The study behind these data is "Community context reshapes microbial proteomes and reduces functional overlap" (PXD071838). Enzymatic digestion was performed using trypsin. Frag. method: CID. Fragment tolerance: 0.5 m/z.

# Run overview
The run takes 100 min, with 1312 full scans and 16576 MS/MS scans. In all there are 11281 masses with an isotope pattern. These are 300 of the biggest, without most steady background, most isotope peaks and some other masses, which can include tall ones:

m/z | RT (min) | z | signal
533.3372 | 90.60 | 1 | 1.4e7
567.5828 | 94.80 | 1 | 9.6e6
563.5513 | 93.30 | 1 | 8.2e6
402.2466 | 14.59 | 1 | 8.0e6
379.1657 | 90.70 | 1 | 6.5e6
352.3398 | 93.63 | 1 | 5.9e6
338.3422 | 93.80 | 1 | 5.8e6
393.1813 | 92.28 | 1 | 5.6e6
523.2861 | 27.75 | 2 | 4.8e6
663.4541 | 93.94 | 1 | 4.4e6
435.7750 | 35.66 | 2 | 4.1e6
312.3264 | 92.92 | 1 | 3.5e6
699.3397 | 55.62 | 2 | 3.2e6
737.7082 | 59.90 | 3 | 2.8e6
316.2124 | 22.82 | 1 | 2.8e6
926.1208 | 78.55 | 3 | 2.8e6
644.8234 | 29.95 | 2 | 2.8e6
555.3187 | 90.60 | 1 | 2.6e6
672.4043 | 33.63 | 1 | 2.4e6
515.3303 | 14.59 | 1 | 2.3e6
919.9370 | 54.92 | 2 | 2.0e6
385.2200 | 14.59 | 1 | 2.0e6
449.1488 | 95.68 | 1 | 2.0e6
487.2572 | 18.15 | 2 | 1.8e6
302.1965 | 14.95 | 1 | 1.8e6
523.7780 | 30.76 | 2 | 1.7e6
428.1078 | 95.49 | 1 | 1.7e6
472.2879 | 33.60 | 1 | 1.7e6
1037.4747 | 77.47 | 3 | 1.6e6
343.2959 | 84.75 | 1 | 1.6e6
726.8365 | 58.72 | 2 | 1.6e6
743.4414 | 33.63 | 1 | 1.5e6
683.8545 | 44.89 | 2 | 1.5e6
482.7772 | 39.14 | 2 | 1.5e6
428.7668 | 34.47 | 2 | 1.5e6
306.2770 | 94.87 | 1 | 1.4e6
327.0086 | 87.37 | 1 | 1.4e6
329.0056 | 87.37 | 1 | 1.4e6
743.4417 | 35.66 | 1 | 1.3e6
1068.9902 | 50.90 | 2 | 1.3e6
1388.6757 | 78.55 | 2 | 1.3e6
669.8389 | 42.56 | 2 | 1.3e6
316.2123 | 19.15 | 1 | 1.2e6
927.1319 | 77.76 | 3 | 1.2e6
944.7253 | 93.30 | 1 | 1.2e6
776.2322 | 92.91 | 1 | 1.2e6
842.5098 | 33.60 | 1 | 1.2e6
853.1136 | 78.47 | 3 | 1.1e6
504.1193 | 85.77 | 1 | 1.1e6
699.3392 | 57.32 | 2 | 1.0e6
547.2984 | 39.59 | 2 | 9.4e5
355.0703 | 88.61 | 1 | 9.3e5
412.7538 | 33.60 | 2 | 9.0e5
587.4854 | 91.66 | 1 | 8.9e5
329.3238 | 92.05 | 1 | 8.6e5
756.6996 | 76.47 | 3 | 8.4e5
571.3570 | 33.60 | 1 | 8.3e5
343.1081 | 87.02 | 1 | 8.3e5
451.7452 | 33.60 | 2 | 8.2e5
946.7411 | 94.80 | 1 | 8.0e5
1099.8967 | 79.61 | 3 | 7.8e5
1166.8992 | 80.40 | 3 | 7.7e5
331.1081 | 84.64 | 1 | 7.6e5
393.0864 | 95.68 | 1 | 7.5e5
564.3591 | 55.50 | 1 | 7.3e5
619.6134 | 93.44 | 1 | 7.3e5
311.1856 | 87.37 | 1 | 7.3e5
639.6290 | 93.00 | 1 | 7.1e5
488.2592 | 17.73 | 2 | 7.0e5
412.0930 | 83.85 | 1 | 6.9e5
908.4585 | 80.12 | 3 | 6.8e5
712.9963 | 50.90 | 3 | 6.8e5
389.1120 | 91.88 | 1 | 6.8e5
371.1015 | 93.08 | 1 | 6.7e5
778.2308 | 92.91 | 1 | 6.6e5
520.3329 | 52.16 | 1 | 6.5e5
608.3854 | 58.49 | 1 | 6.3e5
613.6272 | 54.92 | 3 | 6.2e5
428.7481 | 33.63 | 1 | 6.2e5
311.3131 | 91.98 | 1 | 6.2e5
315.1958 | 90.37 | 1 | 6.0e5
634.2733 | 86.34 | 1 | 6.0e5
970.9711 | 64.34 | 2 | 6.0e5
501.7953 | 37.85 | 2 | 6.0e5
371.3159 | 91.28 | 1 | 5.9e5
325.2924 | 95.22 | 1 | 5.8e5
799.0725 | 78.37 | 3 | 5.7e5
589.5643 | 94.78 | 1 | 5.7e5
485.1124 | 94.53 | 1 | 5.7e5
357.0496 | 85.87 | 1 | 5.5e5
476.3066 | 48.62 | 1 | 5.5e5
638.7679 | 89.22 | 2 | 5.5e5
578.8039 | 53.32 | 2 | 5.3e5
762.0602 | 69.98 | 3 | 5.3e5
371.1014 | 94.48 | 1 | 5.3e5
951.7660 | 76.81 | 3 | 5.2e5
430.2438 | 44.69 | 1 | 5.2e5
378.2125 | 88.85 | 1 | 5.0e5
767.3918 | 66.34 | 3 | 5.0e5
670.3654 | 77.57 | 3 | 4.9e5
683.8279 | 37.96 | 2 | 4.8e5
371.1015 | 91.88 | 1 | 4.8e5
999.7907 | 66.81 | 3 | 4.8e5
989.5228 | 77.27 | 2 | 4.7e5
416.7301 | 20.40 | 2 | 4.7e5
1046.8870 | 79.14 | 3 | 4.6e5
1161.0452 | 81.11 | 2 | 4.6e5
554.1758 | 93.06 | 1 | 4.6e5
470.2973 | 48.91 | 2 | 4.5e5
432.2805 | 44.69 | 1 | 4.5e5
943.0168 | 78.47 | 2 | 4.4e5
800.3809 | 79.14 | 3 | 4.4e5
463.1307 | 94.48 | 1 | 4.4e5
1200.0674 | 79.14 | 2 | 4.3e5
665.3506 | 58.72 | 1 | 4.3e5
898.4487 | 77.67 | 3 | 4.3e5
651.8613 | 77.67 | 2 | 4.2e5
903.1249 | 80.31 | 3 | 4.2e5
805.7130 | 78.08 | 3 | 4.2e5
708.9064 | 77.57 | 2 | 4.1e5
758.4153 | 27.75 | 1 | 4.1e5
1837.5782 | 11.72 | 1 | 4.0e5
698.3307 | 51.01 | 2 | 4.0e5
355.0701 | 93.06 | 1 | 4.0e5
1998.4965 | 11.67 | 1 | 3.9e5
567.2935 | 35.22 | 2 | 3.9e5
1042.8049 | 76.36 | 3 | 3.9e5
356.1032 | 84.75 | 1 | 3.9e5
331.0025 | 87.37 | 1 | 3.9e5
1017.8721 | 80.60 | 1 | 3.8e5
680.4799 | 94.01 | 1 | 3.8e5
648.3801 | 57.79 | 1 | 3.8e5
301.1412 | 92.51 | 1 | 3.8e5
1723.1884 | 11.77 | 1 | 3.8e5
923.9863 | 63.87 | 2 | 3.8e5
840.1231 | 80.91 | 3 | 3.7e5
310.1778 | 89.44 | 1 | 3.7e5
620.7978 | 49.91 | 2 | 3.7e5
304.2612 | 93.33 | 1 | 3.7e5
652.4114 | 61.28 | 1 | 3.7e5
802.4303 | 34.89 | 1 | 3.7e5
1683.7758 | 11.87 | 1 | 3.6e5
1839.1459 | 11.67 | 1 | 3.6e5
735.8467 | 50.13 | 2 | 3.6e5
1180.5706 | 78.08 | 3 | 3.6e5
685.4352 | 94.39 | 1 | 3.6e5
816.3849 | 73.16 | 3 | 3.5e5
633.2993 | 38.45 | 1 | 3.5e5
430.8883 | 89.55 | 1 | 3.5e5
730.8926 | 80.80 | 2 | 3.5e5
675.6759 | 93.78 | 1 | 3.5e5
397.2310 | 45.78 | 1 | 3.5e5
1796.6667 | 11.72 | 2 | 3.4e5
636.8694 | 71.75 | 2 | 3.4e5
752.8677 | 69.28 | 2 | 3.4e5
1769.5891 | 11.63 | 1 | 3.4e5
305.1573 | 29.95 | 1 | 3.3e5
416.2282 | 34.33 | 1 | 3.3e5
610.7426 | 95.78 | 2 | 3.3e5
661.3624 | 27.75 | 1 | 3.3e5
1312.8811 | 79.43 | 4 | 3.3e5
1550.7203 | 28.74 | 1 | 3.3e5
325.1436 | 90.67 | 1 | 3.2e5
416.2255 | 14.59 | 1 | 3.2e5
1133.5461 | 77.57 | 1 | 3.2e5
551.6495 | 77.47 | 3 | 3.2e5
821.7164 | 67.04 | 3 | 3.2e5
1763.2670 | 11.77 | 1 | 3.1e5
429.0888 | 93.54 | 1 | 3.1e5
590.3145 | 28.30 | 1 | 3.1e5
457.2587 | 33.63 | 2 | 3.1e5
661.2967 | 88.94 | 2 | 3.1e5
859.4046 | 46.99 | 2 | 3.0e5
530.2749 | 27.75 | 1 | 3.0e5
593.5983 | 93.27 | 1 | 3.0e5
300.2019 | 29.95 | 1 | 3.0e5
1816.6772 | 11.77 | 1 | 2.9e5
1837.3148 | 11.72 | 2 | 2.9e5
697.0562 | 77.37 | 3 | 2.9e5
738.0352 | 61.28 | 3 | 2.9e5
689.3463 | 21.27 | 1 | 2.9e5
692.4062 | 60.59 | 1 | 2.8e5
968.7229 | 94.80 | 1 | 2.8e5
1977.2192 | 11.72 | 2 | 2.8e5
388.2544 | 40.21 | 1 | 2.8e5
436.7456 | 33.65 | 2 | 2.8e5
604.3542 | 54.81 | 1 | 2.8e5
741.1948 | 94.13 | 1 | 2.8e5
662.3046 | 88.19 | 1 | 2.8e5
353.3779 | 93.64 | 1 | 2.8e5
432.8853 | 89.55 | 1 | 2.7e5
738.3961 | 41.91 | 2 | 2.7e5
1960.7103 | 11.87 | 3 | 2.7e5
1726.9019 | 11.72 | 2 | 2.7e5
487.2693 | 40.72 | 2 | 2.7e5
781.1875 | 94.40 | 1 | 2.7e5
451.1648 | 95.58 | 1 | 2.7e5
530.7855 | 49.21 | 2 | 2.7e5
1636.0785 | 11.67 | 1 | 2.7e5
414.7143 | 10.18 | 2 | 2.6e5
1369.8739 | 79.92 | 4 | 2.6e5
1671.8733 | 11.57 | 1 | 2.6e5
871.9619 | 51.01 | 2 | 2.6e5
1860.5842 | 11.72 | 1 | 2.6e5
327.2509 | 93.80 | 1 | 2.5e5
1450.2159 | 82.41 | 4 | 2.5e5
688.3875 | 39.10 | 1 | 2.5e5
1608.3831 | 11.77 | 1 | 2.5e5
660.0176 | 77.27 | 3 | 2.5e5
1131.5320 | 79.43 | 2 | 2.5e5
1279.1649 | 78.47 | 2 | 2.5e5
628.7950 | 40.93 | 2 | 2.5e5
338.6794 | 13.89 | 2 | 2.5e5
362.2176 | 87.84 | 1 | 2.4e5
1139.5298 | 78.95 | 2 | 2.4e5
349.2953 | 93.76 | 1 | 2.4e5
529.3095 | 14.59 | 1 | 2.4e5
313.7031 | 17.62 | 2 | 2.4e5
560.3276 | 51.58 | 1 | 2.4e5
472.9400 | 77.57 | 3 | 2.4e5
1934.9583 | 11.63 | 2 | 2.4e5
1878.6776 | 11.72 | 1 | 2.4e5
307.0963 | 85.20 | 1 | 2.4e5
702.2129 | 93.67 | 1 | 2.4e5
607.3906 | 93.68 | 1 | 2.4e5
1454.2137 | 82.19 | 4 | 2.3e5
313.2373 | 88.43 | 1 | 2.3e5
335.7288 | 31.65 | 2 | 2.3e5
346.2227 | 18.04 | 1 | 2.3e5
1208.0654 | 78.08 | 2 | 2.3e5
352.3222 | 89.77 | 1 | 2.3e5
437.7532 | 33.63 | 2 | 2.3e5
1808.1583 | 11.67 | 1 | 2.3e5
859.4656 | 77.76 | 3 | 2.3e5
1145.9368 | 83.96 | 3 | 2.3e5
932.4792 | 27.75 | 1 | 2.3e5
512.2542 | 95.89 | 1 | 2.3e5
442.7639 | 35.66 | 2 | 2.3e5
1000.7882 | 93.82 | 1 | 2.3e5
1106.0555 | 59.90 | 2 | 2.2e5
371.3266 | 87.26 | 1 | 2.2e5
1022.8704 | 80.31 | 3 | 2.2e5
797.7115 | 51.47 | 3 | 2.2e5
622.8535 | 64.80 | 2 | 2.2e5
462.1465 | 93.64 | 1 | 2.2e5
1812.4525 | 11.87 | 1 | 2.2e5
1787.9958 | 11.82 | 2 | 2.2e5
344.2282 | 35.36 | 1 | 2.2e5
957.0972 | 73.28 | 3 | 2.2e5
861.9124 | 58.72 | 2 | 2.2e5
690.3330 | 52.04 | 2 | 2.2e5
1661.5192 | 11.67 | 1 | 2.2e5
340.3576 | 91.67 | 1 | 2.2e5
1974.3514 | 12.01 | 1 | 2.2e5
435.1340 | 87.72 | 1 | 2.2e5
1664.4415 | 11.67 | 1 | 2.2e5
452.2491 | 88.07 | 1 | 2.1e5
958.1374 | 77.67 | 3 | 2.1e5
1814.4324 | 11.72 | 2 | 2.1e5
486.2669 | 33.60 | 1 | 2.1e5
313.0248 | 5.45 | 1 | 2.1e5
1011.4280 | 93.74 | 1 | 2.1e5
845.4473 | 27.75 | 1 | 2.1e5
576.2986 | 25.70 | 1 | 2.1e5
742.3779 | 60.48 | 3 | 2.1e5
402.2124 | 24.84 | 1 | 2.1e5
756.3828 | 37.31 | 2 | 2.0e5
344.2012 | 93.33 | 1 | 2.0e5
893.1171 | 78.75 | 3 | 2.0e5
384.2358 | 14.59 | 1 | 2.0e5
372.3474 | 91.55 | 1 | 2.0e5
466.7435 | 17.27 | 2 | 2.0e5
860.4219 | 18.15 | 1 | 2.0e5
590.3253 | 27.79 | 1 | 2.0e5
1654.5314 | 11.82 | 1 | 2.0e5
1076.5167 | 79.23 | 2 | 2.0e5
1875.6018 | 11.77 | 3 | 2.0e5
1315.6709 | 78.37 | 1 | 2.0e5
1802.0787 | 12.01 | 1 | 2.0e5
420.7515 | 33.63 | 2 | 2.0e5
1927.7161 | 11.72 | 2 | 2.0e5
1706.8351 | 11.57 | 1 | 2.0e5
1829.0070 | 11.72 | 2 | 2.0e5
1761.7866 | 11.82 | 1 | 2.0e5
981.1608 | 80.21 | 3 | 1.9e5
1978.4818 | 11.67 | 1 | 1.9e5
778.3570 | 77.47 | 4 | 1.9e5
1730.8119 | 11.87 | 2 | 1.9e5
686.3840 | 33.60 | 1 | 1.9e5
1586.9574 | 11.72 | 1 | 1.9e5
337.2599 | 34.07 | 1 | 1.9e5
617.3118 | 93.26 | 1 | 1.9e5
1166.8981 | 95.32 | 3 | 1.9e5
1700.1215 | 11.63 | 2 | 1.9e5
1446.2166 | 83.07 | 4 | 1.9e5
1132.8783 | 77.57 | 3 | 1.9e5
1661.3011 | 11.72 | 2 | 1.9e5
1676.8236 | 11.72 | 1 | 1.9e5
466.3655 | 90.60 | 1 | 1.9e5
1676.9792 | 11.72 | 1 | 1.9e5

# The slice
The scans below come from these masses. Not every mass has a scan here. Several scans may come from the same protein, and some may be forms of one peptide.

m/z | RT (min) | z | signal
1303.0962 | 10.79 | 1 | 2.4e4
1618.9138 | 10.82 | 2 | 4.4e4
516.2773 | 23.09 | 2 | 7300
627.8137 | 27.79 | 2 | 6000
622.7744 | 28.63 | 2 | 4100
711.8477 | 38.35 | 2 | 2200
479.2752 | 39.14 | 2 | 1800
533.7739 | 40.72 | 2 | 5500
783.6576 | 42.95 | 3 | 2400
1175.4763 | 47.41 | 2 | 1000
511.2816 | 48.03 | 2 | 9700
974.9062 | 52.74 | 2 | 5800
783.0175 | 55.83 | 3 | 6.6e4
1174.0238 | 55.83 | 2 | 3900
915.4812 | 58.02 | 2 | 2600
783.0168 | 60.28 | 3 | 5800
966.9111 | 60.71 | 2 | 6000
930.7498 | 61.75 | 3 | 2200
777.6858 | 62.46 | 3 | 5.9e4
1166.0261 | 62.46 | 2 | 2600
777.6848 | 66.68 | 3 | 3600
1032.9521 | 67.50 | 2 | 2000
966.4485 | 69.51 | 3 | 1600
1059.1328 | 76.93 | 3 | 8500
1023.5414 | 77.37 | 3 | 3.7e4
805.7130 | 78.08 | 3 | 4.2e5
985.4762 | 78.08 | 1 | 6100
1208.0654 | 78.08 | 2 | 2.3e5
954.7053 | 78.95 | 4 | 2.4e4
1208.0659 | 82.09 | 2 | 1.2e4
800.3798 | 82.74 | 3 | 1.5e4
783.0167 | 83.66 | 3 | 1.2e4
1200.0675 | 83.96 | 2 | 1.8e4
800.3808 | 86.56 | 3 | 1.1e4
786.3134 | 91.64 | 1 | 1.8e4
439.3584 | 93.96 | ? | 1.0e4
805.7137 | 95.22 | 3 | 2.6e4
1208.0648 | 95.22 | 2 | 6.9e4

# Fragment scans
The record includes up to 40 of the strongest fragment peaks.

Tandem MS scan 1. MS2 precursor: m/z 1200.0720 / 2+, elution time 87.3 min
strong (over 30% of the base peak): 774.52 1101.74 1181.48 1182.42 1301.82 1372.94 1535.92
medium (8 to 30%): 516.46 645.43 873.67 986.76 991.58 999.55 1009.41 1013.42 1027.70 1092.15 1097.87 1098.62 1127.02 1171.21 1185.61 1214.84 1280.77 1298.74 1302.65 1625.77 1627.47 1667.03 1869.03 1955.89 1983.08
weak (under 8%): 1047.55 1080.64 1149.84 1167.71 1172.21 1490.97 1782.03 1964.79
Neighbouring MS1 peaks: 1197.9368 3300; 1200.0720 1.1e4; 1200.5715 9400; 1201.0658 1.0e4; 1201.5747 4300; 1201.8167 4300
Peak labels: {"y4+": 516.46, "y5+ +E": 645.43, "y6+ +E": 774.52, "y7+ +V": 873.67, "y8+ +L": 986.76, "y9+ +D": 1101.74, "y10+ +I": 1214.84, "y11+ +S": 1301.82, "y12+ +A": 1372.94, "y13+ +Y": 1535.92, "y14+ +M": 1667.03, "y15+ +D": 1782.03, "y16+ +S": 1869.03, "y19++ +QVS": 1092.15, "b9+": 1027.70, "b10+ +A": 1098.62, "b11+ +S": 1185.61, "b12+ +I": 1298.74, "b15+ +DLV": 1625.77, "b18+ +EEV": 1983.08, "b10-H2O+": 1080.64, "b11-H2O+": 1167.71, "b12-H2O+": 1280.77, "a9+": 999.55, "y11+ 13C": 1302.65}
Peptide matches:
1. SEQVSSDMYASIDLVEEVIER 99%

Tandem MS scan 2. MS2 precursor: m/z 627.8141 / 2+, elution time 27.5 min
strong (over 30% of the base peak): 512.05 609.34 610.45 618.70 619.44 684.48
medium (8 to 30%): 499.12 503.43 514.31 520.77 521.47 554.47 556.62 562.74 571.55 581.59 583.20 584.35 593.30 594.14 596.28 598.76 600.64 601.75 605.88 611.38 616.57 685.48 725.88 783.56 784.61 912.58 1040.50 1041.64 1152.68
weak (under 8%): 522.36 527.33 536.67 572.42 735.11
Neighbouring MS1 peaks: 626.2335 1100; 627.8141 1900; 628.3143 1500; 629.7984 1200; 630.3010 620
Peak labels: {"y5+": 521.47, "y6+ +Y": 684.48, "y7+ +V": 783.56, "y8+ +E": 912.58, "y9+ +Q": 1040.50, "y5-H2O+": 503.43, "y9-H2O++": 512.05, "b5-NH3+": 554.47, "b5+ or y10++": 571.55, "prec-H2O++": 618.70, "y5+ 13C": 522.36, "y6+ 13C": 685.48, "y9+ 13C": 1041.64}
Peptide matches:
1. ITQEVYTN[Deamidated]GTK 95%

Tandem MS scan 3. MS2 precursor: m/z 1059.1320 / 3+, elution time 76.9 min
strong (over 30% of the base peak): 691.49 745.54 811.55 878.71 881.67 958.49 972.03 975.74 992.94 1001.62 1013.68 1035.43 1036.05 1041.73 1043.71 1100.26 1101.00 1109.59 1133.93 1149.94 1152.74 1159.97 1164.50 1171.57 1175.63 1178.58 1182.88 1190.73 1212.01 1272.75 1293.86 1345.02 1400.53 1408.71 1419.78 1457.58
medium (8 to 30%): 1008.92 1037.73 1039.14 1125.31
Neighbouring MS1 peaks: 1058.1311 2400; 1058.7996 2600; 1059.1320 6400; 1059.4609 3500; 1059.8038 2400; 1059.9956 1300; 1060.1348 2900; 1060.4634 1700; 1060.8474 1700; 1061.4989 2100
Peak labels: {"y16++": 878.71, "y19++ +NAE": 1035.43, "y21++ +FF": 1182.88, "b7+": 811.55, "b8+ +F": 958.49, "b12+": 1419.78, "b25++": 1400.53}
Peptide matches:
1. ENPDELLFFNAEGSNTGQYDEAEDISNR selected as M+1 25%
2. ENPDELLFFNAEGSN[Deamidated]TGQYDEAEDISNR 15%

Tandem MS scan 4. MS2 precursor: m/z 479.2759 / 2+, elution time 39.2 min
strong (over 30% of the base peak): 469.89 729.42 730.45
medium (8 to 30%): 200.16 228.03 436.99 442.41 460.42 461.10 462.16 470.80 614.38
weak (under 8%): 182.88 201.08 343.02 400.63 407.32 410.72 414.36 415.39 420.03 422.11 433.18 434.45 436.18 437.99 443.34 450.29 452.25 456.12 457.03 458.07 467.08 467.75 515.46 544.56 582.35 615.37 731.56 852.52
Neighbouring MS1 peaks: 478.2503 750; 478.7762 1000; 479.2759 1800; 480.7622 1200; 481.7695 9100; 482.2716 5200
Peak labels: {"y6+": 614.38, "y7+ +D": 729.42, "b2+ +NI": 228.03, "b3+ +D": 343.02, "b4+ +V": 442.41, "a2+": 200.16, "prec-H2O++": 469.89, "b4+ 13C": 443.34, "y6+ 13C": 615.37, "y7+ 13C": 730.45}
Peptide matches:
1. NIDVTPGLK selected as M+1 98%

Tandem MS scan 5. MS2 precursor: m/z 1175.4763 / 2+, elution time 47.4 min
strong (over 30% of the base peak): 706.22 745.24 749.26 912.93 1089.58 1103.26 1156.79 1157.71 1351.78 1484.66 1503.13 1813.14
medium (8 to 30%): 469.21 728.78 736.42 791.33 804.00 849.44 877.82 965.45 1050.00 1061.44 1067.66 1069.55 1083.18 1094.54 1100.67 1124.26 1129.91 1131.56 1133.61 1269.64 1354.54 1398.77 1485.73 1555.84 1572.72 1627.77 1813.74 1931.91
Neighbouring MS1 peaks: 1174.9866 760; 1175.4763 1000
Peak labels: {"y8+": 849.44, "y10+ +SM": 1067.66, "y12+ +DS": 1269.64, "y13+ +E": 1398.77, "y16+ +AAS": 1627.77, "y18+ +GE": 1813.74, "y21++ +GYM": 1083.18, "b7-NH3+": 706.22}
Peptide matches:
1. ANGYMGEAASEDSSMNSN[Deamidated]LDSAK 40%
2. ANGYMGEAASEDSSMN[Deamidated]SNLDSAK 35%

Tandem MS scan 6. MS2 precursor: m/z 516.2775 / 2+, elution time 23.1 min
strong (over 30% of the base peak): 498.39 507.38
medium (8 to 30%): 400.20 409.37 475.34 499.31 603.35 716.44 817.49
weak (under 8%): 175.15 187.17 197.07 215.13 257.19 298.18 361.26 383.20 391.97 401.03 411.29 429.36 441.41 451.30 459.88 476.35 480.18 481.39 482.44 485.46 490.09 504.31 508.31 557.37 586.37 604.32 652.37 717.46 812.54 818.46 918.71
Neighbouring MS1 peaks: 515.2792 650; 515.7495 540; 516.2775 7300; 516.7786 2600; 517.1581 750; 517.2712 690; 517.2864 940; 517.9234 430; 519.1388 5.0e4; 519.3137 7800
Peak labels: {"y1+ +R": 175.15, "y3+ +AD": 361.26, "y4+ +N": 475.34, "y5+ +Q": 603.35, "y6+ +I": 716.44, "y7+ +T": 817.49, "y7++": 409.37, "y8++ +T": 459.88, "b2+ +LT": 215.13, "b4+ +TI": 429.36, "b5+ +Q": 557.37, "y5-NH3+": 586.37, "y7-H2O++": 400.20, "b3-H2O+": 298.18, "b4-H2O+": 411.29, "a2+": 187.17, "prec-H2O++": 507.38, "y4+ 13C": 476.35, "y5+ 13C": 604.32, "y6+ 13C": 717.46, "y7+ 13C": 818.46}
Peptide matches:
1. LTTIQNADR 99%

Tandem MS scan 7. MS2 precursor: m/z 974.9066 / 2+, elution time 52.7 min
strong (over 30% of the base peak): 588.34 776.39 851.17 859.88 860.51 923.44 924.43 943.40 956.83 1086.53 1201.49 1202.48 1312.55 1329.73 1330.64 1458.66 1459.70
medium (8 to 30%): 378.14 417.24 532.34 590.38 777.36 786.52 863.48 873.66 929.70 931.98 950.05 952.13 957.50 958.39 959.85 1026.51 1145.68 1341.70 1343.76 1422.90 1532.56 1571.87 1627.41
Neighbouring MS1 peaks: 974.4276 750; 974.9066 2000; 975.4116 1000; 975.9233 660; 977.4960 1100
Peak labels: {"y3+ +EIR": 417.24, "y4+ +D": 532.34, "y6+ +DE": 776.39, "y7+ +M[Oxidation]": 923.44, "y8+ +Y": 1086.53, "y9+ +D": 1201.49, "y10+ +Q": 1329.73, "y11+ +E": 1458.66, "y12+ +I": 1571.87, "y12++": 786.52, "y13++ +F": 859.88, "b3+ +TEF": 378.14, "b7+": 863.48, "b8+ +Y": 1026.51, "b12+": 1532.56, "y10-NH3+": 1312.55, "y6+ 13C": 777.36, "y9+ 13C": 1202.48, "y10+ 13C": 1330.64, "y11+ 13C": 1459.70}
Peptide matches:
1. TEFIEQDYM[Oxidation]DEDEIR 99%

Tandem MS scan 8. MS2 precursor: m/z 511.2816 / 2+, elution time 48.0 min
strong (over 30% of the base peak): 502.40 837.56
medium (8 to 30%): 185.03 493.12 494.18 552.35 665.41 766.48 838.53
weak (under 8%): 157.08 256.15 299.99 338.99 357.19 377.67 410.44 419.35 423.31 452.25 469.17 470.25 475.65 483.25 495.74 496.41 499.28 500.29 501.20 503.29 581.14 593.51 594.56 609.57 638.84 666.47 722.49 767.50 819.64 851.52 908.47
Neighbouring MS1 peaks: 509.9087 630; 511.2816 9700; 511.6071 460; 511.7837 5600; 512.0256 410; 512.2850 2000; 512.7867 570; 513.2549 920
Peak labels: {"y3+ +FEK": 423.31, "y4+ +E": 552.35, "y5+ +L": 665.41, "y6+ +T": 766.48, "y7+ +A": 837.56, "y7++": 419.35, "b2+ +AL": 185.03, "b3+ +A": 256.15, "b4+ +T": 357.19, "b5-H2O+": 452.25, "a2+": 157.08, "prec-H2O++": 502.40, "y5+ 13C": 666.47, "y6+ 13C": 767.50, "y7+ 13C": 838.53}
Peptide matches:
1. ALATLEFEK 99%

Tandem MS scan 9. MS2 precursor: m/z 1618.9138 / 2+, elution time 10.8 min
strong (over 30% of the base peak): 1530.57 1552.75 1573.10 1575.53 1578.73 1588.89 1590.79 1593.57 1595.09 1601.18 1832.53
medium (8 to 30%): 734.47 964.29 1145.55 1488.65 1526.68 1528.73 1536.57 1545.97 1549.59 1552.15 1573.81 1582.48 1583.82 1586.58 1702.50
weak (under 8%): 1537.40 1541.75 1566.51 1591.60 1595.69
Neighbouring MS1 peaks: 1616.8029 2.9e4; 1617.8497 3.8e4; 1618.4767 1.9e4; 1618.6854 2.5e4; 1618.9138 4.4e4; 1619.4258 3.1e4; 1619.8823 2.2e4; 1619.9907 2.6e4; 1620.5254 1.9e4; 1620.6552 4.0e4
Peak labels: no assignments
Peptide matches: unknown

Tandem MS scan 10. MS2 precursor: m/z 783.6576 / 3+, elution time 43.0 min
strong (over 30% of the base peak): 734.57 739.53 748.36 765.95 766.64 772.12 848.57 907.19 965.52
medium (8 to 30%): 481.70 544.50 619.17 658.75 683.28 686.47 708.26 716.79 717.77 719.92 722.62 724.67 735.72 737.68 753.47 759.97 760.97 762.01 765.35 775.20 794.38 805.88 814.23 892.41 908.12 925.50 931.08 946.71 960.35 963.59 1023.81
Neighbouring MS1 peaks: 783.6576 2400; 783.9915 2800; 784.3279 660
Peak labels: {"y7+": 734.57, "y8+ +N": 848.57, "y16++": 814.23, "y18++ +GE": 907.19, "b8+": 794.38, "b19++": 965.52, "y7+ 13C": 735.72}
Peptide matches:
1. ANGYMGEAASEDSSMNSNLDSAK 60%

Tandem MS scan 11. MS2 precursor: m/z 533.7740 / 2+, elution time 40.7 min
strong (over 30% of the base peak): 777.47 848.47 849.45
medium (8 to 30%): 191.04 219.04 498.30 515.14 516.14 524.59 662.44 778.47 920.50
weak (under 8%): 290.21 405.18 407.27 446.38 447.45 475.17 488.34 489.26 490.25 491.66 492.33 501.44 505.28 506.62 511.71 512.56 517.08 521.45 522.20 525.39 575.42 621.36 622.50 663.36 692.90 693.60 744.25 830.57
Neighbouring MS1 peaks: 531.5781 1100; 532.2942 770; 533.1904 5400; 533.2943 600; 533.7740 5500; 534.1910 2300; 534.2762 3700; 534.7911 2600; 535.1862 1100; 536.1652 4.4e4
Peak labels: {"y4+": 446.38, "y5+ +E": 575.42, "y6+ +S": 662.44, "y7+ +D": 777.47, "y8+ +A": 848.47, "y9++ +F": 498.30, "b2+ +AF": 219.04, "b3+ +A": 290.21, "b4+ +D": 405.18, "b5+ +S": 492.33, "b6+ +E": 621.36, "b9+ +SLV": 920.50, "y8-H2O+": 830.57, "a2+": 191.04, "prec-H2O++": 524.59, "y6+ 13C": 663.36, "y7+ 13C": 778.47, "y8+ 13C": 849.45}
Peptide matches:
1. AFADSESLVK 99%

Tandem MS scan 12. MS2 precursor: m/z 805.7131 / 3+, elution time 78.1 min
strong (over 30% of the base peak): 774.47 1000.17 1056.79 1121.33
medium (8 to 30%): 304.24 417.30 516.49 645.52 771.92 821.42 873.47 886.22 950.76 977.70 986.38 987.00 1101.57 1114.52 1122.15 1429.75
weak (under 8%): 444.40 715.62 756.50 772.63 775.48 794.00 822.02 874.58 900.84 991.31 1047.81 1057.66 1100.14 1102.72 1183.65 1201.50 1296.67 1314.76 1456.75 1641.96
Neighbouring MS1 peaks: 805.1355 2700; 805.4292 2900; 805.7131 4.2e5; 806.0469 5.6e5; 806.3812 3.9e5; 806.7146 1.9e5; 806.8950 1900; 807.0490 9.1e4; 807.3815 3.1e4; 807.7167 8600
Compared with scan 1, the neutral mass is about 15.99 Da heavier. Shared peaks include scan 1's y4+, y5+, y6+, y7+ and y9+. Moved by the same mass, divided by the ion's charge: scan 1's b10+ to 1114.52, b11+ to 1201.50, b12+ to 1314.76, b15+ to 1641.96, y19++ to 1100.14.
Peak labels: {"y2+ +ER": 304.24, "y3+ +I": 417.30, "y4+ +V": 516.49, "y5+ +E": 645.52, "y6+ +E": 774.47, "y7+ +V": 873.47, "y9+ +DL": 1101.57, "y19++": 1100.14, "b4+": 444.40, "b10+": 1114.52, "b11+ +S": 1201.50, "b12+ +I": 1314.76, "b13+ +D": 1429.75, "b13++": 715.62, "b14++ +L": 771.92, "b15+ +V": 1641.96, "b15++": 821.42, "b16++ +E": 886.22, "b17++ +E": 950.76, "b18++ +V": 1000.17, "b19++ +I": 1056.79, "b20++ +E": 1121.33, "y6-H2O+": 756.50, "y17-H2O++": 977.70, "b11-H2O+": 1183.65, "b12-H2O+": 1296.67, "b19-H2O++": 1047.81, "y8+ or y17++": 986.38, "y6+ 13C": 775.48, "y7+ 13C": 874.58, "y9+ 13C": 1102.72}
Peptide matches:
1. SEQVSSDM[Oxidation]YASIDLVEEVIER 99%

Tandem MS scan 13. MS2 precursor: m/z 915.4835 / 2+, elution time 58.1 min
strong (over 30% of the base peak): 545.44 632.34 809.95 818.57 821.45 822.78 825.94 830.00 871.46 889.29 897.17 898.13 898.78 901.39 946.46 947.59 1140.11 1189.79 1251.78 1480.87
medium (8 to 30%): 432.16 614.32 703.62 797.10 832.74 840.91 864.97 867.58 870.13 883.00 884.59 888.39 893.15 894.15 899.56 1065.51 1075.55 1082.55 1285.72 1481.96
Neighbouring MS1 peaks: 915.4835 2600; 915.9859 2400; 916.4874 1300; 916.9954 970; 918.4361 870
Peak labels: {"y4+": 432.16, "y5+ +L": 545.44, "y6+ +S": 632.34, "y7+ +A": 703.62, "y8+ +D": 818.57, "y9+ +Q": 946.46, "y10+ +E": 1075.55, "y11+ +N": 1189.79, "b8+": 884.59, "b12+": 1285.72, "y6-H2O+": 614.32, "b8-NH3+": 867.58}
Peptide matches:
1. VLVESLNEQDASLVTGR 99%

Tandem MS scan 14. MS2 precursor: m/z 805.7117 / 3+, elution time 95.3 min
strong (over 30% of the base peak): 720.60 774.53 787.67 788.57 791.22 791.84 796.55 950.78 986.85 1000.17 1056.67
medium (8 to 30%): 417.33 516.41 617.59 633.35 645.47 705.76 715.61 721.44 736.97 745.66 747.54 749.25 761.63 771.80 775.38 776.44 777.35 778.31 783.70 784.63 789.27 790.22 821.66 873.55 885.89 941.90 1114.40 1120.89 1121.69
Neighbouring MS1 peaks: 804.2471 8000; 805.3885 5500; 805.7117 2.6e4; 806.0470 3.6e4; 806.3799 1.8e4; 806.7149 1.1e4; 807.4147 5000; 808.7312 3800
The same precursor as scan 12, but 17 min later. Shared peaks include that scan's b17++, b18++, b19++, y3+, y4+, y5+, y6+ and y7+.
Peak labels: {"y3+ +IER": 417.33, "y4+ +V": 516.41, "y5+ +E": 645.47, "y6+ +E": 774.53, "y7+ +V": 873.55, "y17++": 986.85, "b10+": 1114.40, "b13++ +SID": 715.61, "b14++ +L": 771.80, "b15++ +V": 821.66, "b16++ +E": 885.89, "b17++ +E": 950.78, "b18++ +V": 1000.17, "b19++ +I": 1056.67, "y6+ 13C": 775.38}
Peptide matches:
1. SEQVSSDM[Oxidation]YASIDLVEEVIER 90%

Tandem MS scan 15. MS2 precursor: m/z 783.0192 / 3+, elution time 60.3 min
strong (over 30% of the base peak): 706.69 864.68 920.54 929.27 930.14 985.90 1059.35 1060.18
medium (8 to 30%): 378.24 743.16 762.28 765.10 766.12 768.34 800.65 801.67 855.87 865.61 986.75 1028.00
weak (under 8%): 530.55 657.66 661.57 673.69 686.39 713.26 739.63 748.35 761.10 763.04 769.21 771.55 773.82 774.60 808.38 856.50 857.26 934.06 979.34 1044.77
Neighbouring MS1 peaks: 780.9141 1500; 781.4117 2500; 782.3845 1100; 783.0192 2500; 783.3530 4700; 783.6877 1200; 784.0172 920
Peak labels: {"y5+": 686.39, "y8+ +EDE": 1059.35, "y11++ +YM[Oxidation]D": 743.16, "y12++ +D": 800.65, "y13++ +Q": 864.68, "y14++ +E": 929.27, "y15++ +I": 985.90, "b3+ +TEF": 378.24, "b6+ +IEQ": 748.35, "y13-NH3++ or y13-H2O++": 855.87, "y8+ 13C": 1060.18}
Peptide matches:
1. TEFIEQDYM[Oxidation]DEDEIRIER 99%

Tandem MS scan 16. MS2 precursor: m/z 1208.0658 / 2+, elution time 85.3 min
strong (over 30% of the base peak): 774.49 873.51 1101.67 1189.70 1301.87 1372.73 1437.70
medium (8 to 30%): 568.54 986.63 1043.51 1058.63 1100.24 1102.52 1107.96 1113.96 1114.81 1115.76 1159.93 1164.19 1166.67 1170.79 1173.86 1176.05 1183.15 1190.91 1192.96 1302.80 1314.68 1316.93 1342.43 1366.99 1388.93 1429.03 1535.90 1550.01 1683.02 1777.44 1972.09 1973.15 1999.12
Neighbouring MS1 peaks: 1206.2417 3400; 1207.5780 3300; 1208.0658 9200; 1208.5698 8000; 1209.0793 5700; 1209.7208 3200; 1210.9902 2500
Same neutral mass as scan 12, at another charge, but 7 min later. The peaks in common include that scan's b12+, y6+, y7+, y9+ and y19++.
Peak labels: {"y6+": 774.49, "y7+ +V": 873.51, "y8+ +L": 986.63, "y9+ +D": 1101.67, "y11+ +SI": 1301.87, "y12+ +A": 1372.73, "y13+ +Y": 1535.90, "y14+ +M[Oxidation]": 1683.02, "y17+ +SSD": 1972.09, "y19++ +QV": 1100.24, "b9+": 1043.51, "b12+ +ASI": 1314.68, "b18+": 1999.12, "y9+ 13C": 1102.52, "y11+ 13C": 1302.80, "y17+ 13C": 1973.15}
Peptide matches:
1. SEQVSSDM[Oxidation]YASIDLVEEVIER 99%

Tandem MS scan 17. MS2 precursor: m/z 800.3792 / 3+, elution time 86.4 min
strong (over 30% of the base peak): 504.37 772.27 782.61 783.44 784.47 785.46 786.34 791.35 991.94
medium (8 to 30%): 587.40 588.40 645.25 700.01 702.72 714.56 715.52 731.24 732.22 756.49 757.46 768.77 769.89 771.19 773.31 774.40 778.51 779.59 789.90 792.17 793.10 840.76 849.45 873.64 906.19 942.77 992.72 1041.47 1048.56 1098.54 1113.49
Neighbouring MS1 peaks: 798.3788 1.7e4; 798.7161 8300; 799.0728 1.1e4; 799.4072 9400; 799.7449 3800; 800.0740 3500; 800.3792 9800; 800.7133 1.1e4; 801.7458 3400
The same neutral mass as scan 1, at another charge. The peaks in common include that scan's b10+, y5+, y6+ and y7+.
Peak labels: {"y5+": 645.25, "y6+ +E": 774.40, "y7+ +V": 873.64, "y13++": 768.77, "b10+": 1098.54, "b17++": 942.77, "b18++ +V": 991.94, "b19++ +I": 1048.56, "b20++ +E": 1113.49, "y6-H2O+": 756.49}
Peptide matches:
1. SEQVSSDMYASIDLVEEVIER 90%

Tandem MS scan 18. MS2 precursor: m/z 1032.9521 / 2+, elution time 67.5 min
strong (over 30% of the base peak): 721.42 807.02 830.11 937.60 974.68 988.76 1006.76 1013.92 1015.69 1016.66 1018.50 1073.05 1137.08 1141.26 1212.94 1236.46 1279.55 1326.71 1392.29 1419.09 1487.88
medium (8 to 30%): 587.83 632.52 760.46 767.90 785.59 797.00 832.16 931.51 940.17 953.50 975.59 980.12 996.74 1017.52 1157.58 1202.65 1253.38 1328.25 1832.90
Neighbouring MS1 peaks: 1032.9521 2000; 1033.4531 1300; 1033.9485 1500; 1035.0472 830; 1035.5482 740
Peak labels: no assignments
Peptide matches: not identified

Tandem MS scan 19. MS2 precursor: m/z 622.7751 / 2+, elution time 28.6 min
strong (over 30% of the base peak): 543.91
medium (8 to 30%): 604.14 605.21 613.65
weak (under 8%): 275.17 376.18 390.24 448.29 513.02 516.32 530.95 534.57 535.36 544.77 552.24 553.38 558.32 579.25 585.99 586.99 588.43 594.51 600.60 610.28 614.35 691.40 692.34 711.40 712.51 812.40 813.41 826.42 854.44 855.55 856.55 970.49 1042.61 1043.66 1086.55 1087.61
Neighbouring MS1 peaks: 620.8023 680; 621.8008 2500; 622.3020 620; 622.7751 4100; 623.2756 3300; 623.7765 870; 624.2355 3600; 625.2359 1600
Peak labels: {"y2+ +QK": 275.17, "y3+ +D": 390.24, "y6+ +TGY": 711.40, "y9+ +PYD": 1086.55, "y9++": 543.91, "prec-H2O++": 613.65, "y6+ 13C": 712.51, "y9+ 13C": 1087.61}
Peptide matches:
1. GTPYDTGYDQK 99%

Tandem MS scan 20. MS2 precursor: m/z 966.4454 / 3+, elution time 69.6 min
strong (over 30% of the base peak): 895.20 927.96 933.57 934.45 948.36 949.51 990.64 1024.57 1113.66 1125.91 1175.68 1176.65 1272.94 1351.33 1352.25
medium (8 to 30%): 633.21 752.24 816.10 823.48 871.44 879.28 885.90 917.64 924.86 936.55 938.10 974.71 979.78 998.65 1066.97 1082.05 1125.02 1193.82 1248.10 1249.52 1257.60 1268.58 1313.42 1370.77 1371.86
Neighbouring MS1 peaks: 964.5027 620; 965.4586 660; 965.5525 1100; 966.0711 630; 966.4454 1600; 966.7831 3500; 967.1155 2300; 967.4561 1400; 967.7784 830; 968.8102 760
Peak labels: {"y6+": 633.21, "y9+ +EVH": 998.65, "y10+ +D": 1113.66, "y12+ +SI": 1313.42, "y13+ +G": 1370.77, "y15++ +LF": 816.10, "y21++": 1125.02, "y22++ +T": 1175.68, "y25++ +TSY": 1351.33, "y26+++ +P": 933.57, "y16-H2O++": 871.44, "y23-H2O++": 1248.10, "b12-H2O+": 1249.52, "a8+": 823.48, "y13+ 13C": 1371.86}
Peptide matches:
1. VPTSYTSDTEGELFGSIDEVHNEVSGK 90%

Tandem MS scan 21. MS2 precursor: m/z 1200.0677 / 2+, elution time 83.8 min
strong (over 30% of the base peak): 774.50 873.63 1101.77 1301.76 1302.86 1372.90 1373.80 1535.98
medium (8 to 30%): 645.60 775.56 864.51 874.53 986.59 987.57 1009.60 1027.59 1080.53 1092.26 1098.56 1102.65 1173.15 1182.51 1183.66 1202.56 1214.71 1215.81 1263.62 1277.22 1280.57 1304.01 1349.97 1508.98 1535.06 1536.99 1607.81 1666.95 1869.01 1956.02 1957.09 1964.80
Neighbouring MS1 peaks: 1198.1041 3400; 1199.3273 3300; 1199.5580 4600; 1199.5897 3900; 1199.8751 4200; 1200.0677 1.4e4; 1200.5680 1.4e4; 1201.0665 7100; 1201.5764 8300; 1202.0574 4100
Same neutral mass as scan 17, in a different charge state, but 3 min earlier. The peaks in common include scan 17's b10+, y5+, y6+ and y7+.
Peak labels: {"y5+": 645.60, "y6+ +E": 774.50, "y7+ +V": 873.63, "y8+ +L": 986.59, "y9+ +D": 1101.77, "y10+ +I": 1214.71, "y11+ +S": 1301.76, "y12+ +A": 1372.90, "y13+ +Y": 1535.98, "y14+ +M": 1666.95, "y16+ +SD": 1869.01, "y17+ +S": 1956.02, "y19++ +QV": 1092.26, "b8+": 864.51, "b9+ +Y": 1027.59, "b10+ +A": 1098.56, "b9-H2O+": 1009.60, "b10-H2O+": 1080.53, "b12-H2O+": 1280.57, "b15-H2O+": 1607.81, "y6+ 13C": 775.56, "y7+ 13C": 874.53, "y8+ 13C": 987.57, "y9+ 13C": 1102.65, "y10+ 13C": 1215.81, "y11+ 13C": 1302.86, "y12+ 13C": 1373.80, "y13+ 13C": 1536.99, "y17+ 13C": 1957.09}
Peptide matches:
1. SEQVSSDMYASIDLVEEVIER 99%

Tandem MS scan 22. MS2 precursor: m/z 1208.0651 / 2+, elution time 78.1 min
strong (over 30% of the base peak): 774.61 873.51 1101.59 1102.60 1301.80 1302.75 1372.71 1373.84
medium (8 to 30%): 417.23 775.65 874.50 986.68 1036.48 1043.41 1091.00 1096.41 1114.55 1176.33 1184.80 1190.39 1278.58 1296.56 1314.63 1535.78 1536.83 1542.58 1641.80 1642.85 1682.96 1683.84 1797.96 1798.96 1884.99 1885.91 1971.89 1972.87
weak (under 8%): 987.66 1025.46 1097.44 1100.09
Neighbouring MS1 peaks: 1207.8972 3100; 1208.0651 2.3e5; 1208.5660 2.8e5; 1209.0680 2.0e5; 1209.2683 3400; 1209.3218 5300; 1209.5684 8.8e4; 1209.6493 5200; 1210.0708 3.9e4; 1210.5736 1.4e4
The same precursor as scan 16, but 7 min earlier. Shared peaks include that scan's y8+, y9+, y11+, y12+, y13+, y14+, y17+ and y19++.
Peak labels: {"y3+ +IER": 417.23, "y6+ +EEV": 774.61, "y7+ +V": 873.51, "y8+ +L": 986.68, "y9+ +D": 1101.59, "y11+ +SI": 1301.80, "y12+ +A": 1372.71, "y13+ +Y": 1535.78, "y14+ +M[Oxidation]": 1682.96, "y15+ +D": 1797.96, "y16+ +S": 1884.99, "y17+ +S": 1971.89, "y18++ +V": 1036.48, "y19++ +Q": 1100.09, "b9+": 1043.41, "b10+ +A": 1114.55, "b12+ +SI": 1314.63, "b15+ +DLV": 1641.80, "b9-H2O+": 1025.46, "b10-H2O+": 1096.41, "b12-H2O+": 1296.56, "y6+ 13C": 775.65, "y7+ 13C": 874.50, "y8+ 13C": 987.66, "y9+ 13C": 1102.60, "y11+ 13C": 1302.75, "y12+ 13C": 1373.84, "y13+ 13C": 1536.83, "b15+ 13C": 1642.85, "y14+ 13C": 1683.84, "y15+ 13C": 1798.96, "y16+ 13C": 1885.91, "y17+ 13C": 1972.87}
Peptide matches:
1. SEQVSSDM[Oxidation]YASIDLVEEVIER 99%

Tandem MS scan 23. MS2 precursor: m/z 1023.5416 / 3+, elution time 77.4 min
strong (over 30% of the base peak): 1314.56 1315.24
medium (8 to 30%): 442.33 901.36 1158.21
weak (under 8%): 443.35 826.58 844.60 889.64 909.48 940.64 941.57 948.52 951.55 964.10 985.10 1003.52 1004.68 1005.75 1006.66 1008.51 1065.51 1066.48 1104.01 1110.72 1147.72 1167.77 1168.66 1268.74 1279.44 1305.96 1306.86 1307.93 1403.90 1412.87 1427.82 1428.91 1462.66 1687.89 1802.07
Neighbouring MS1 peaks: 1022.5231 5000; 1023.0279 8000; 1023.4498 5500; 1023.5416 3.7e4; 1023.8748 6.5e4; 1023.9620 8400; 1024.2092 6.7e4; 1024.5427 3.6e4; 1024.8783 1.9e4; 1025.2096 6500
Peak labels: {"y4+": 442.33, "y8+": 826.58, "y9+ +N": 940.64, "y11+ +GI": 1110.72, "y12+ +G": 1167.77, "y13+ +T": 1268.74, "b14+": 1427.82, "b16+ +FL": 1687.89, "b16++": 844.60, "b17++ +I": 901.36, "b18++ +T": 951.55, "b20++ +GG": 1008.51, "b26++ or b13+": 1314.56, "y12+ 13C": 1168.66}
Peptide matches:
1. LGVVNTGDPM[Oxidation]QADIFLITGGINAQNAPVVK 90%

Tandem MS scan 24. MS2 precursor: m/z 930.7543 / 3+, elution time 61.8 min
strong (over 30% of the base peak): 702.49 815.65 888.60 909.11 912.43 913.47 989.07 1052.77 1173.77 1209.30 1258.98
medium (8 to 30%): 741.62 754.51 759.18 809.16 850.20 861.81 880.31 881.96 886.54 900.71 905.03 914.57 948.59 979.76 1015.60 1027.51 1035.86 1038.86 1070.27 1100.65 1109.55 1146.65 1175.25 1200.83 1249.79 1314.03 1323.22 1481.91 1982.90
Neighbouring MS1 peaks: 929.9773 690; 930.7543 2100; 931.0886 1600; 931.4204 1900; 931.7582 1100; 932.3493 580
Peak labels: {"y6+": 702.49, "y7+ +I": 815.65, "y10+ +DSE": 1146.65, "b8+": 948.59, "b13+": 1481.91, "b13++": 741.62, "b15++ +YD": 880.31, "b20++": 1173.77, "b21++ +A": 1209.30, "b22++ +V": 1258.98, "y13-H2O++": 754.51, "b22-H2O++": 1249.79, "y17++ or b17-H2O++": 979.76, "b23-H2O++ or b23-NH3++": 1314.03}
Peptide matches:
1. VTDFLKEDSDDDTYDSEIQEAVQK 90%

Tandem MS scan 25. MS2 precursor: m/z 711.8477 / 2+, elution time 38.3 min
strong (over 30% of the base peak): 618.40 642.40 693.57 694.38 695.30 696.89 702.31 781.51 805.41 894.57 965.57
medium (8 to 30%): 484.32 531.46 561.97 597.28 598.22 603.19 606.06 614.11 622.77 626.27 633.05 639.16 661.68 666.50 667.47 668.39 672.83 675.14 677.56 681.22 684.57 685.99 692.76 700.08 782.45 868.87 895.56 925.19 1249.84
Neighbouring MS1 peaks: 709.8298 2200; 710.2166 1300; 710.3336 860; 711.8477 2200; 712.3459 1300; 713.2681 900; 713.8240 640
Peak labels: {"y4+": 531.46, "y5+ +S": 618.40, "y6+ +Y": 781.51, "y7+ +L": 894.57, "y8+ +A": 965.57, "b7+": 642.40, "b8+ +Y": 805.41, "y6+ 13C": 782.45, "y7+ 13C": 895.56}
Peptide matches:
1. AAEDAALYSEQVR 90%

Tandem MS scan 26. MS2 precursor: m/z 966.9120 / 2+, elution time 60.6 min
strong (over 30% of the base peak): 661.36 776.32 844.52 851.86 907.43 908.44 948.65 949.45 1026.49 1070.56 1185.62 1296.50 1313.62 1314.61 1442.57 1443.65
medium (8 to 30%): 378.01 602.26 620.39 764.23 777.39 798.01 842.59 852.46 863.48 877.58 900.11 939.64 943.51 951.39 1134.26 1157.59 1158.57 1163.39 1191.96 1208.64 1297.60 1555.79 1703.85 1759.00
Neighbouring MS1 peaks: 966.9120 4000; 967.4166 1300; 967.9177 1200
Compared with scan 7, the neutral mass is about 15.99 Da lighter. Recurring here: that scan's b7+, b8+ and y6+. Moved by the same mass: scan 7's y7+ to 907.43, y8+ to 1070.56, y9+ to 1185.62, y10+ to 1313.62, y11+ to 1442.57.
Peak labels: {"y5+": 661.36, "y6+ +D": 776.32, "y7+ +M": 907.43, "y8+ +Y": 1070.56, "y9+ +D": 1185.62, "y10+ +Q": 1313.62, "y11+ +E": 1442.57, "y12+ +I": 1555.79, "y13++ +F": 851.86, "b5+": 620.39, "b7+ +QD": 863.48, "b8+ +Y": 1026.49, "b9+ +M": 1157.59, "y10-NH3+": 1296.50, "b5-H2O+": 602.26, "y6+ 13C": 777.39, "y7+ 13C": 908.44, "y10-NH3+ 13C": 1297.60, "y10+ 13C": 1314.61, "y11+ 13C": 1443.65}
Peptide matches:
1. TEFIEQDYMDEDEIR 99%

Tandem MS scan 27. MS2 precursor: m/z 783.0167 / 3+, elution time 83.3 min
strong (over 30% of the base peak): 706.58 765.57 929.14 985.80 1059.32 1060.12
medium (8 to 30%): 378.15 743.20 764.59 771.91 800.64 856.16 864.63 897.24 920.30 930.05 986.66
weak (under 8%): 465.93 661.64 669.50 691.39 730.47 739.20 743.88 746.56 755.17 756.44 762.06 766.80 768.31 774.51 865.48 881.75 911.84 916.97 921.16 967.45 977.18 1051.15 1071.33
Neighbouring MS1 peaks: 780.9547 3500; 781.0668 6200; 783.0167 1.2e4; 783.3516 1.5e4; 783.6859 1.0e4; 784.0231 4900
Same precursor as scan 15, but 23 min later. Shared peaks include that scan's b3+, y8+, y12++, y13++, y14++ and y15++.
Peak labels: {"y8+": 1059.32, "y12++": 800.64, "y13++ +Q": 864.63, "y14++ +E": 929.14, "y15++ +I": 985.80, "y16+++ +F": 706.58, "b3+ +TEF": 378.15, "y11++ or y17-H2O+++": 743.20, "y14-NH3++ or y14-H2O++": 920.30}
Peptide matches:
1. TEFIEQDYM[Oxidation]DEDEIRIER 90%

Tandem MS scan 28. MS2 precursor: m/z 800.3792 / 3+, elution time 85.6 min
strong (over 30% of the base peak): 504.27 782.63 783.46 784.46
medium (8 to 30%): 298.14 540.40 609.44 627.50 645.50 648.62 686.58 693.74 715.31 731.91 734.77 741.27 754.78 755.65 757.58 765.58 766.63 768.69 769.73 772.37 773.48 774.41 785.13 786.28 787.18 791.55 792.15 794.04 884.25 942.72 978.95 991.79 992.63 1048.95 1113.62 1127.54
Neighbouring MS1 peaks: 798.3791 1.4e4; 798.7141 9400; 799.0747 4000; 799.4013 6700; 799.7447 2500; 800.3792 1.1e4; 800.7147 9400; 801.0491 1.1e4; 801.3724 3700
The same precursor as scan 17. Shared peaks include that scan's b17++, b19++, y5+ and y13++.
Peak labels: {"y5+": 645.50, "y13++": 768.69, "y17++": 978.95, "b17++": 942.72, "b19++ +VI": 1048.95, "b7-H2O+": 715.31}
Peptide matches:
1. SEQVSSDMYASIDLVEEVIER 90%

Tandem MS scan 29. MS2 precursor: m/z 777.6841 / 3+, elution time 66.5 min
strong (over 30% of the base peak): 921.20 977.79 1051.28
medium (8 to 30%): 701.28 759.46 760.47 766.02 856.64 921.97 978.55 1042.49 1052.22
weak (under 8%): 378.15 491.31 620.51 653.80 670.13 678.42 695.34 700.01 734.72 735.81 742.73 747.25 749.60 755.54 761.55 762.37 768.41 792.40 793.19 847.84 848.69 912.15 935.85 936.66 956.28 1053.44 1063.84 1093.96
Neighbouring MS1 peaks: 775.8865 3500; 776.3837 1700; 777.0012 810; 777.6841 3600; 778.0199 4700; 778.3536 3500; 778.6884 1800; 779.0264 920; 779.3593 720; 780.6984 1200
Compared with scan 27, this peptide measures about 16.00 Da lighter. Shared peaks include scan 27's b3+. Shifted by that mass, divided by the ion's charge: scan 27's y12++ to 792.40, y13++ to 856.64, y14++ to 921.20, y15++ to 977.79.
Peak labels: {"y12++": 792.40, "y13++ +Q": 856.64, "y14++ +E": 921.20, "y15++ +I": 977.79, "y16++ +F": 1051.28, "b3+ +TEF": 378.15, "b4+ +I": 491.31, "b11++ or y16+++": 701.28}
Peptide matches:
1. TEFIEQDYMDEDEIRIER 90%

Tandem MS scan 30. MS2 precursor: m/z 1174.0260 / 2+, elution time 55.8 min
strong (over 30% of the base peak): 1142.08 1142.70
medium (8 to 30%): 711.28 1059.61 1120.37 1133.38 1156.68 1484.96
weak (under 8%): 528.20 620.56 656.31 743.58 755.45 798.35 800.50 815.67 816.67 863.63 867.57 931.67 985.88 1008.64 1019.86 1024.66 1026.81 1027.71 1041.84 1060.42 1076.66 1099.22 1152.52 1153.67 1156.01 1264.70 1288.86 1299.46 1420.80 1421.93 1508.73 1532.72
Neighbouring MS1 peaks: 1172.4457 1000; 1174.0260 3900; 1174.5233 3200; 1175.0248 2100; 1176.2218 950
The same neutral mass as scan 15, in a different charge state, but 5 min earlier. Shared peaks include that scan's y8+, y12++ and y15++.
Peak labels: {"y6+": 815.67, "y8+ +ED": 1059.61, "y11+ +YM[Oxidation]D": 1484.96, "y12++ +D": 800.50, "y15++ +IEQ": 985.88, "b5+": 620.56, "b7+ +QD": 863.63, "b8+ +Y": 1026.81, "b10+ +M[Oxidation]D": 1288.86, "b12+ +ED": 1532.72, "y8-H2O+": 1041.84, "b8-H2O+": 1008.64, "b9-NH3+": 1156.68, "b8+ 13C": 1027.71, "y8+ 13C": 1060.42}
Peptide matches:
1. TEFIEQDYM[Oxidation]DEDEIRIER 90%

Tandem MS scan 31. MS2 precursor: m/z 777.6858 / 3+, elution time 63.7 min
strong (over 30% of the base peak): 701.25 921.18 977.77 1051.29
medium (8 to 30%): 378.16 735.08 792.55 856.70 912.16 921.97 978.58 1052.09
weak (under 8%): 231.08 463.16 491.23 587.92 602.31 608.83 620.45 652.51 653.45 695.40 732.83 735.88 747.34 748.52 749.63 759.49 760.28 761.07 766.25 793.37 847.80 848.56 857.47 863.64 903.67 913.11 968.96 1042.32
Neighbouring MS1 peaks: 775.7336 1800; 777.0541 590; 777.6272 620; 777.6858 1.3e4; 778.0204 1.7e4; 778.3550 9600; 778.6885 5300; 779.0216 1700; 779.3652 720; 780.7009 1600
Same precursor as scan 29, but 3 min earlier. The peaks in common include that scan's b3+, b4+, y12++, y13++, y14++, y15++ and y16++.
Peak labels: {"y9++": 587.92, "y10++ +M": 653.45, "y11++ +Y": 735.08, "y12++ +D": 792.55, "y13++ +Q": 856.70, "y14++ +E": 921.18, "y15++ +I": 977.77, "y16++ +F": 1051.29, "b2+ +TE": 231.08, "b3+ +F": 378.16, "b4+ +I": 491.23, "y14-H2O++": 912.16, "b11++ or y16+++": 701.25}
Peptide matches:
1. TEFIEQDYMDEDEIRIER 90%

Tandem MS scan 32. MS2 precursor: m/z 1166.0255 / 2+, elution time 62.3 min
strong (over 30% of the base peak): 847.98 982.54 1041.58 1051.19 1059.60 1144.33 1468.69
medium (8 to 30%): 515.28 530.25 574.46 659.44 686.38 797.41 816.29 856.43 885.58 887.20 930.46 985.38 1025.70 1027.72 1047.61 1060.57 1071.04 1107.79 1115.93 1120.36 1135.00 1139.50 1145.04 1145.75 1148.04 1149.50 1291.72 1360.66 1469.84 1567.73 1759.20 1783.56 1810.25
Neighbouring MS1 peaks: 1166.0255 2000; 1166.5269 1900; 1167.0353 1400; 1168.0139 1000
Against scan 15, this peptide measures about 16.00 Da lighter. Recurring here: that scan's y5+ and y8+. Moved by the same mass, divided by the ion's charge: that scan's y13++ to 856.43.
Peak labels: {"y5+": 686.38, "y7+ +DE": 930.46, "y8+ +E": 1059.60, "y11+ +YMD": 1468.69, "y13++ +QD": 856.43, "y16++ +FIE": 1051.19, "y17++ +E": 1115.93, "y6-H2O+": 797.41, "y8-H2O+": 1041.58, "b9-H2O+": 1139.50, "y8+ 13C": 1060.57, "y11+ 13C": 1469.84}
Peptide matches:
1. TEFIEQDYMDEDEIRIER 90%

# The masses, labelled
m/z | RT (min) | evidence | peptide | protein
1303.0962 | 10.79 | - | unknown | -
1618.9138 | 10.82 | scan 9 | unknown | -
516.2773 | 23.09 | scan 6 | LTTIQNADR | ATP-binding cassette, subfamily B (A0A1M5ZM49)
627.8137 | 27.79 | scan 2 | ITQEVYTN[Deamidated]GTK | Uncharacterized protein (A0A1M6G0C2)
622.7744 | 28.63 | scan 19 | GTPYDTGYDQK | Oxaloacetate decarboxylase, alpha subunit (A0A1M5ZJA4)
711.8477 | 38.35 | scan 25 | AAEDAALYSEQVR | DNA segregation ATPase FtsK/SpoIIIE, S-DNA-T family (A0A1M5PPT2)
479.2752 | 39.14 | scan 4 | NIDVTPGLK selected as M+1 | hpf
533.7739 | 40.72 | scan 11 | AFADSESLVK | Uncharacterized protein (A0A1M6G0C2)
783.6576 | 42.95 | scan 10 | ANGYMGEAASEDSSMNSNLDSAK (uncertain) | Uncharacterized protein (A0A1M5ZPI5), if the peptide is right
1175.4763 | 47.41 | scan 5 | ANGYMGEAASEDSSMNSN[Deamidated]LDSAK (only a guess) | Uncharacterized protein (A0A1M5ZPI5), if the peptide is right
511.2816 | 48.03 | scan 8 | ALATLEFEK | Uncharacterized protein (A0A1M6G0C2)
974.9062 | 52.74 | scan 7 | TEFIEQDYM[Oxidation]DEDEIR | hpf
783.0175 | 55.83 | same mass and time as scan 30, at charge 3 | TEFIEQDYM[Oxidation]DEDEIRIER | hpf
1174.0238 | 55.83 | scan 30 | TEFIEQDYM[Oxidation]DEDEIRIER | hpf
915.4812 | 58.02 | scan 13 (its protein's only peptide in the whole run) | VLVESLNEQDASLVTGR | miaB (rests on one peptide)
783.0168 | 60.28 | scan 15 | TEFIEQDYM[Oxidation]DEDEIRIER | hpf
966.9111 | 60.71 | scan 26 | TEFIEQDYMDEDEIR | hpf
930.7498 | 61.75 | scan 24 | VTDFLKEDSDDDTYDSEIQEAVQK | DNA segregation ATPase FtsK/SpoIIIE, S-DNA-T family (A0A1M5PPT2)
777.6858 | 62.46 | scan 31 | TEFIEQDYMDEDEIRIER | hpf
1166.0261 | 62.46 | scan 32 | TEFIEQDYMDEDEIRIER | hpf
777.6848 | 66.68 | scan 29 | TEFIEQDYMDEDEIRIER | hpf
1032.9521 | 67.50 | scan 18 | unknown | -
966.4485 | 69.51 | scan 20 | VPTSYTSDTEGELFGSIDEVHNEVSGK | Uncharacterized protein (A0A1M5ZPI5)
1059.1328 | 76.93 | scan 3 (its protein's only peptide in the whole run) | ENPDELLFFNAEGSNTGQYDEAEDISNR selected as M+1 (only a guess) | Endoglucanase (A0A1M5UXA3), if the peptide is right (rests on one peptide)
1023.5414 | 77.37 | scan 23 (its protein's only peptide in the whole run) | LGVVNTGDPM[Oxidation]QADIFLITGGINAQNAPVVK | Ech hydrogenase subunit C (A0A1M5YLG6) (rests on one peptide)
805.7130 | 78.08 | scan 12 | SEQVSSDM[Oxidation]YASIDLVEEVIER | hpf
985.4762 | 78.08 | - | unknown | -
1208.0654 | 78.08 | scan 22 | SEQVSSDM[Oxidation]YASIDLVEEVIER | hpf
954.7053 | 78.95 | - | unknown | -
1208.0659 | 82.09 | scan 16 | SEQVSSDM[Oxidation]YASIDLVEEVIER | hpf
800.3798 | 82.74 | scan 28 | SEQVSSDMYASIDLVEEVIER | hpf
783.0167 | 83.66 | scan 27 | TEFIEQDYM[Oxidation]DEDEIRIER | hpf
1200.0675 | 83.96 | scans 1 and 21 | SEQVSSDMYASIDLVEEVIER | hpf
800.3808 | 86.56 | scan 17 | SEQVSSDMYASIDLVEEVIER | hpf
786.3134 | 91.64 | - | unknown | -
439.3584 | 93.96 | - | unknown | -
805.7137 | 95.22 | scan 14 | SEQVSSDM[Oxidation]YASIDLVEEVIER | hpf
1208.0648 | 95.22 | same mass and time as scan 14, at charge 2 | SEQVSSDM[Oxidation]YASIDLVEEVIER | hpf

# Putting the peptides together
- Scans 1, 4, 7, 12, 14, 15, 16, 17, 21, 22, 26, 27, 28, 29, 30, 31 and 32: 4 peptides of Ribosome hibernation promoting factor (hpf, A0A1M6DHM2, Butyrivibrio fibrisolvens). These scans cover residues 9-17, 63-83 and 105-122 of its 176 residues.
- Scans 2, 8 and 11: 3 peptides of Uncharacterized protein (SAMN02745229_04003, A0A1M6G0C2, Butyrivibrio fibrisolvens). These scans cover residues 220-229, 238-246 and 378-388 of its 495 residues.
- Scans 24 and 25: 2 peptides of DNA segregation ATPase FtsK/SpoIIIE, S-DNA-T family (SAMN02745229_00058, A0A1M5PPT2, Butyrivibrio fibrisolvens). These scans cover residues 233-245 and 907-930 of its 1023 residues.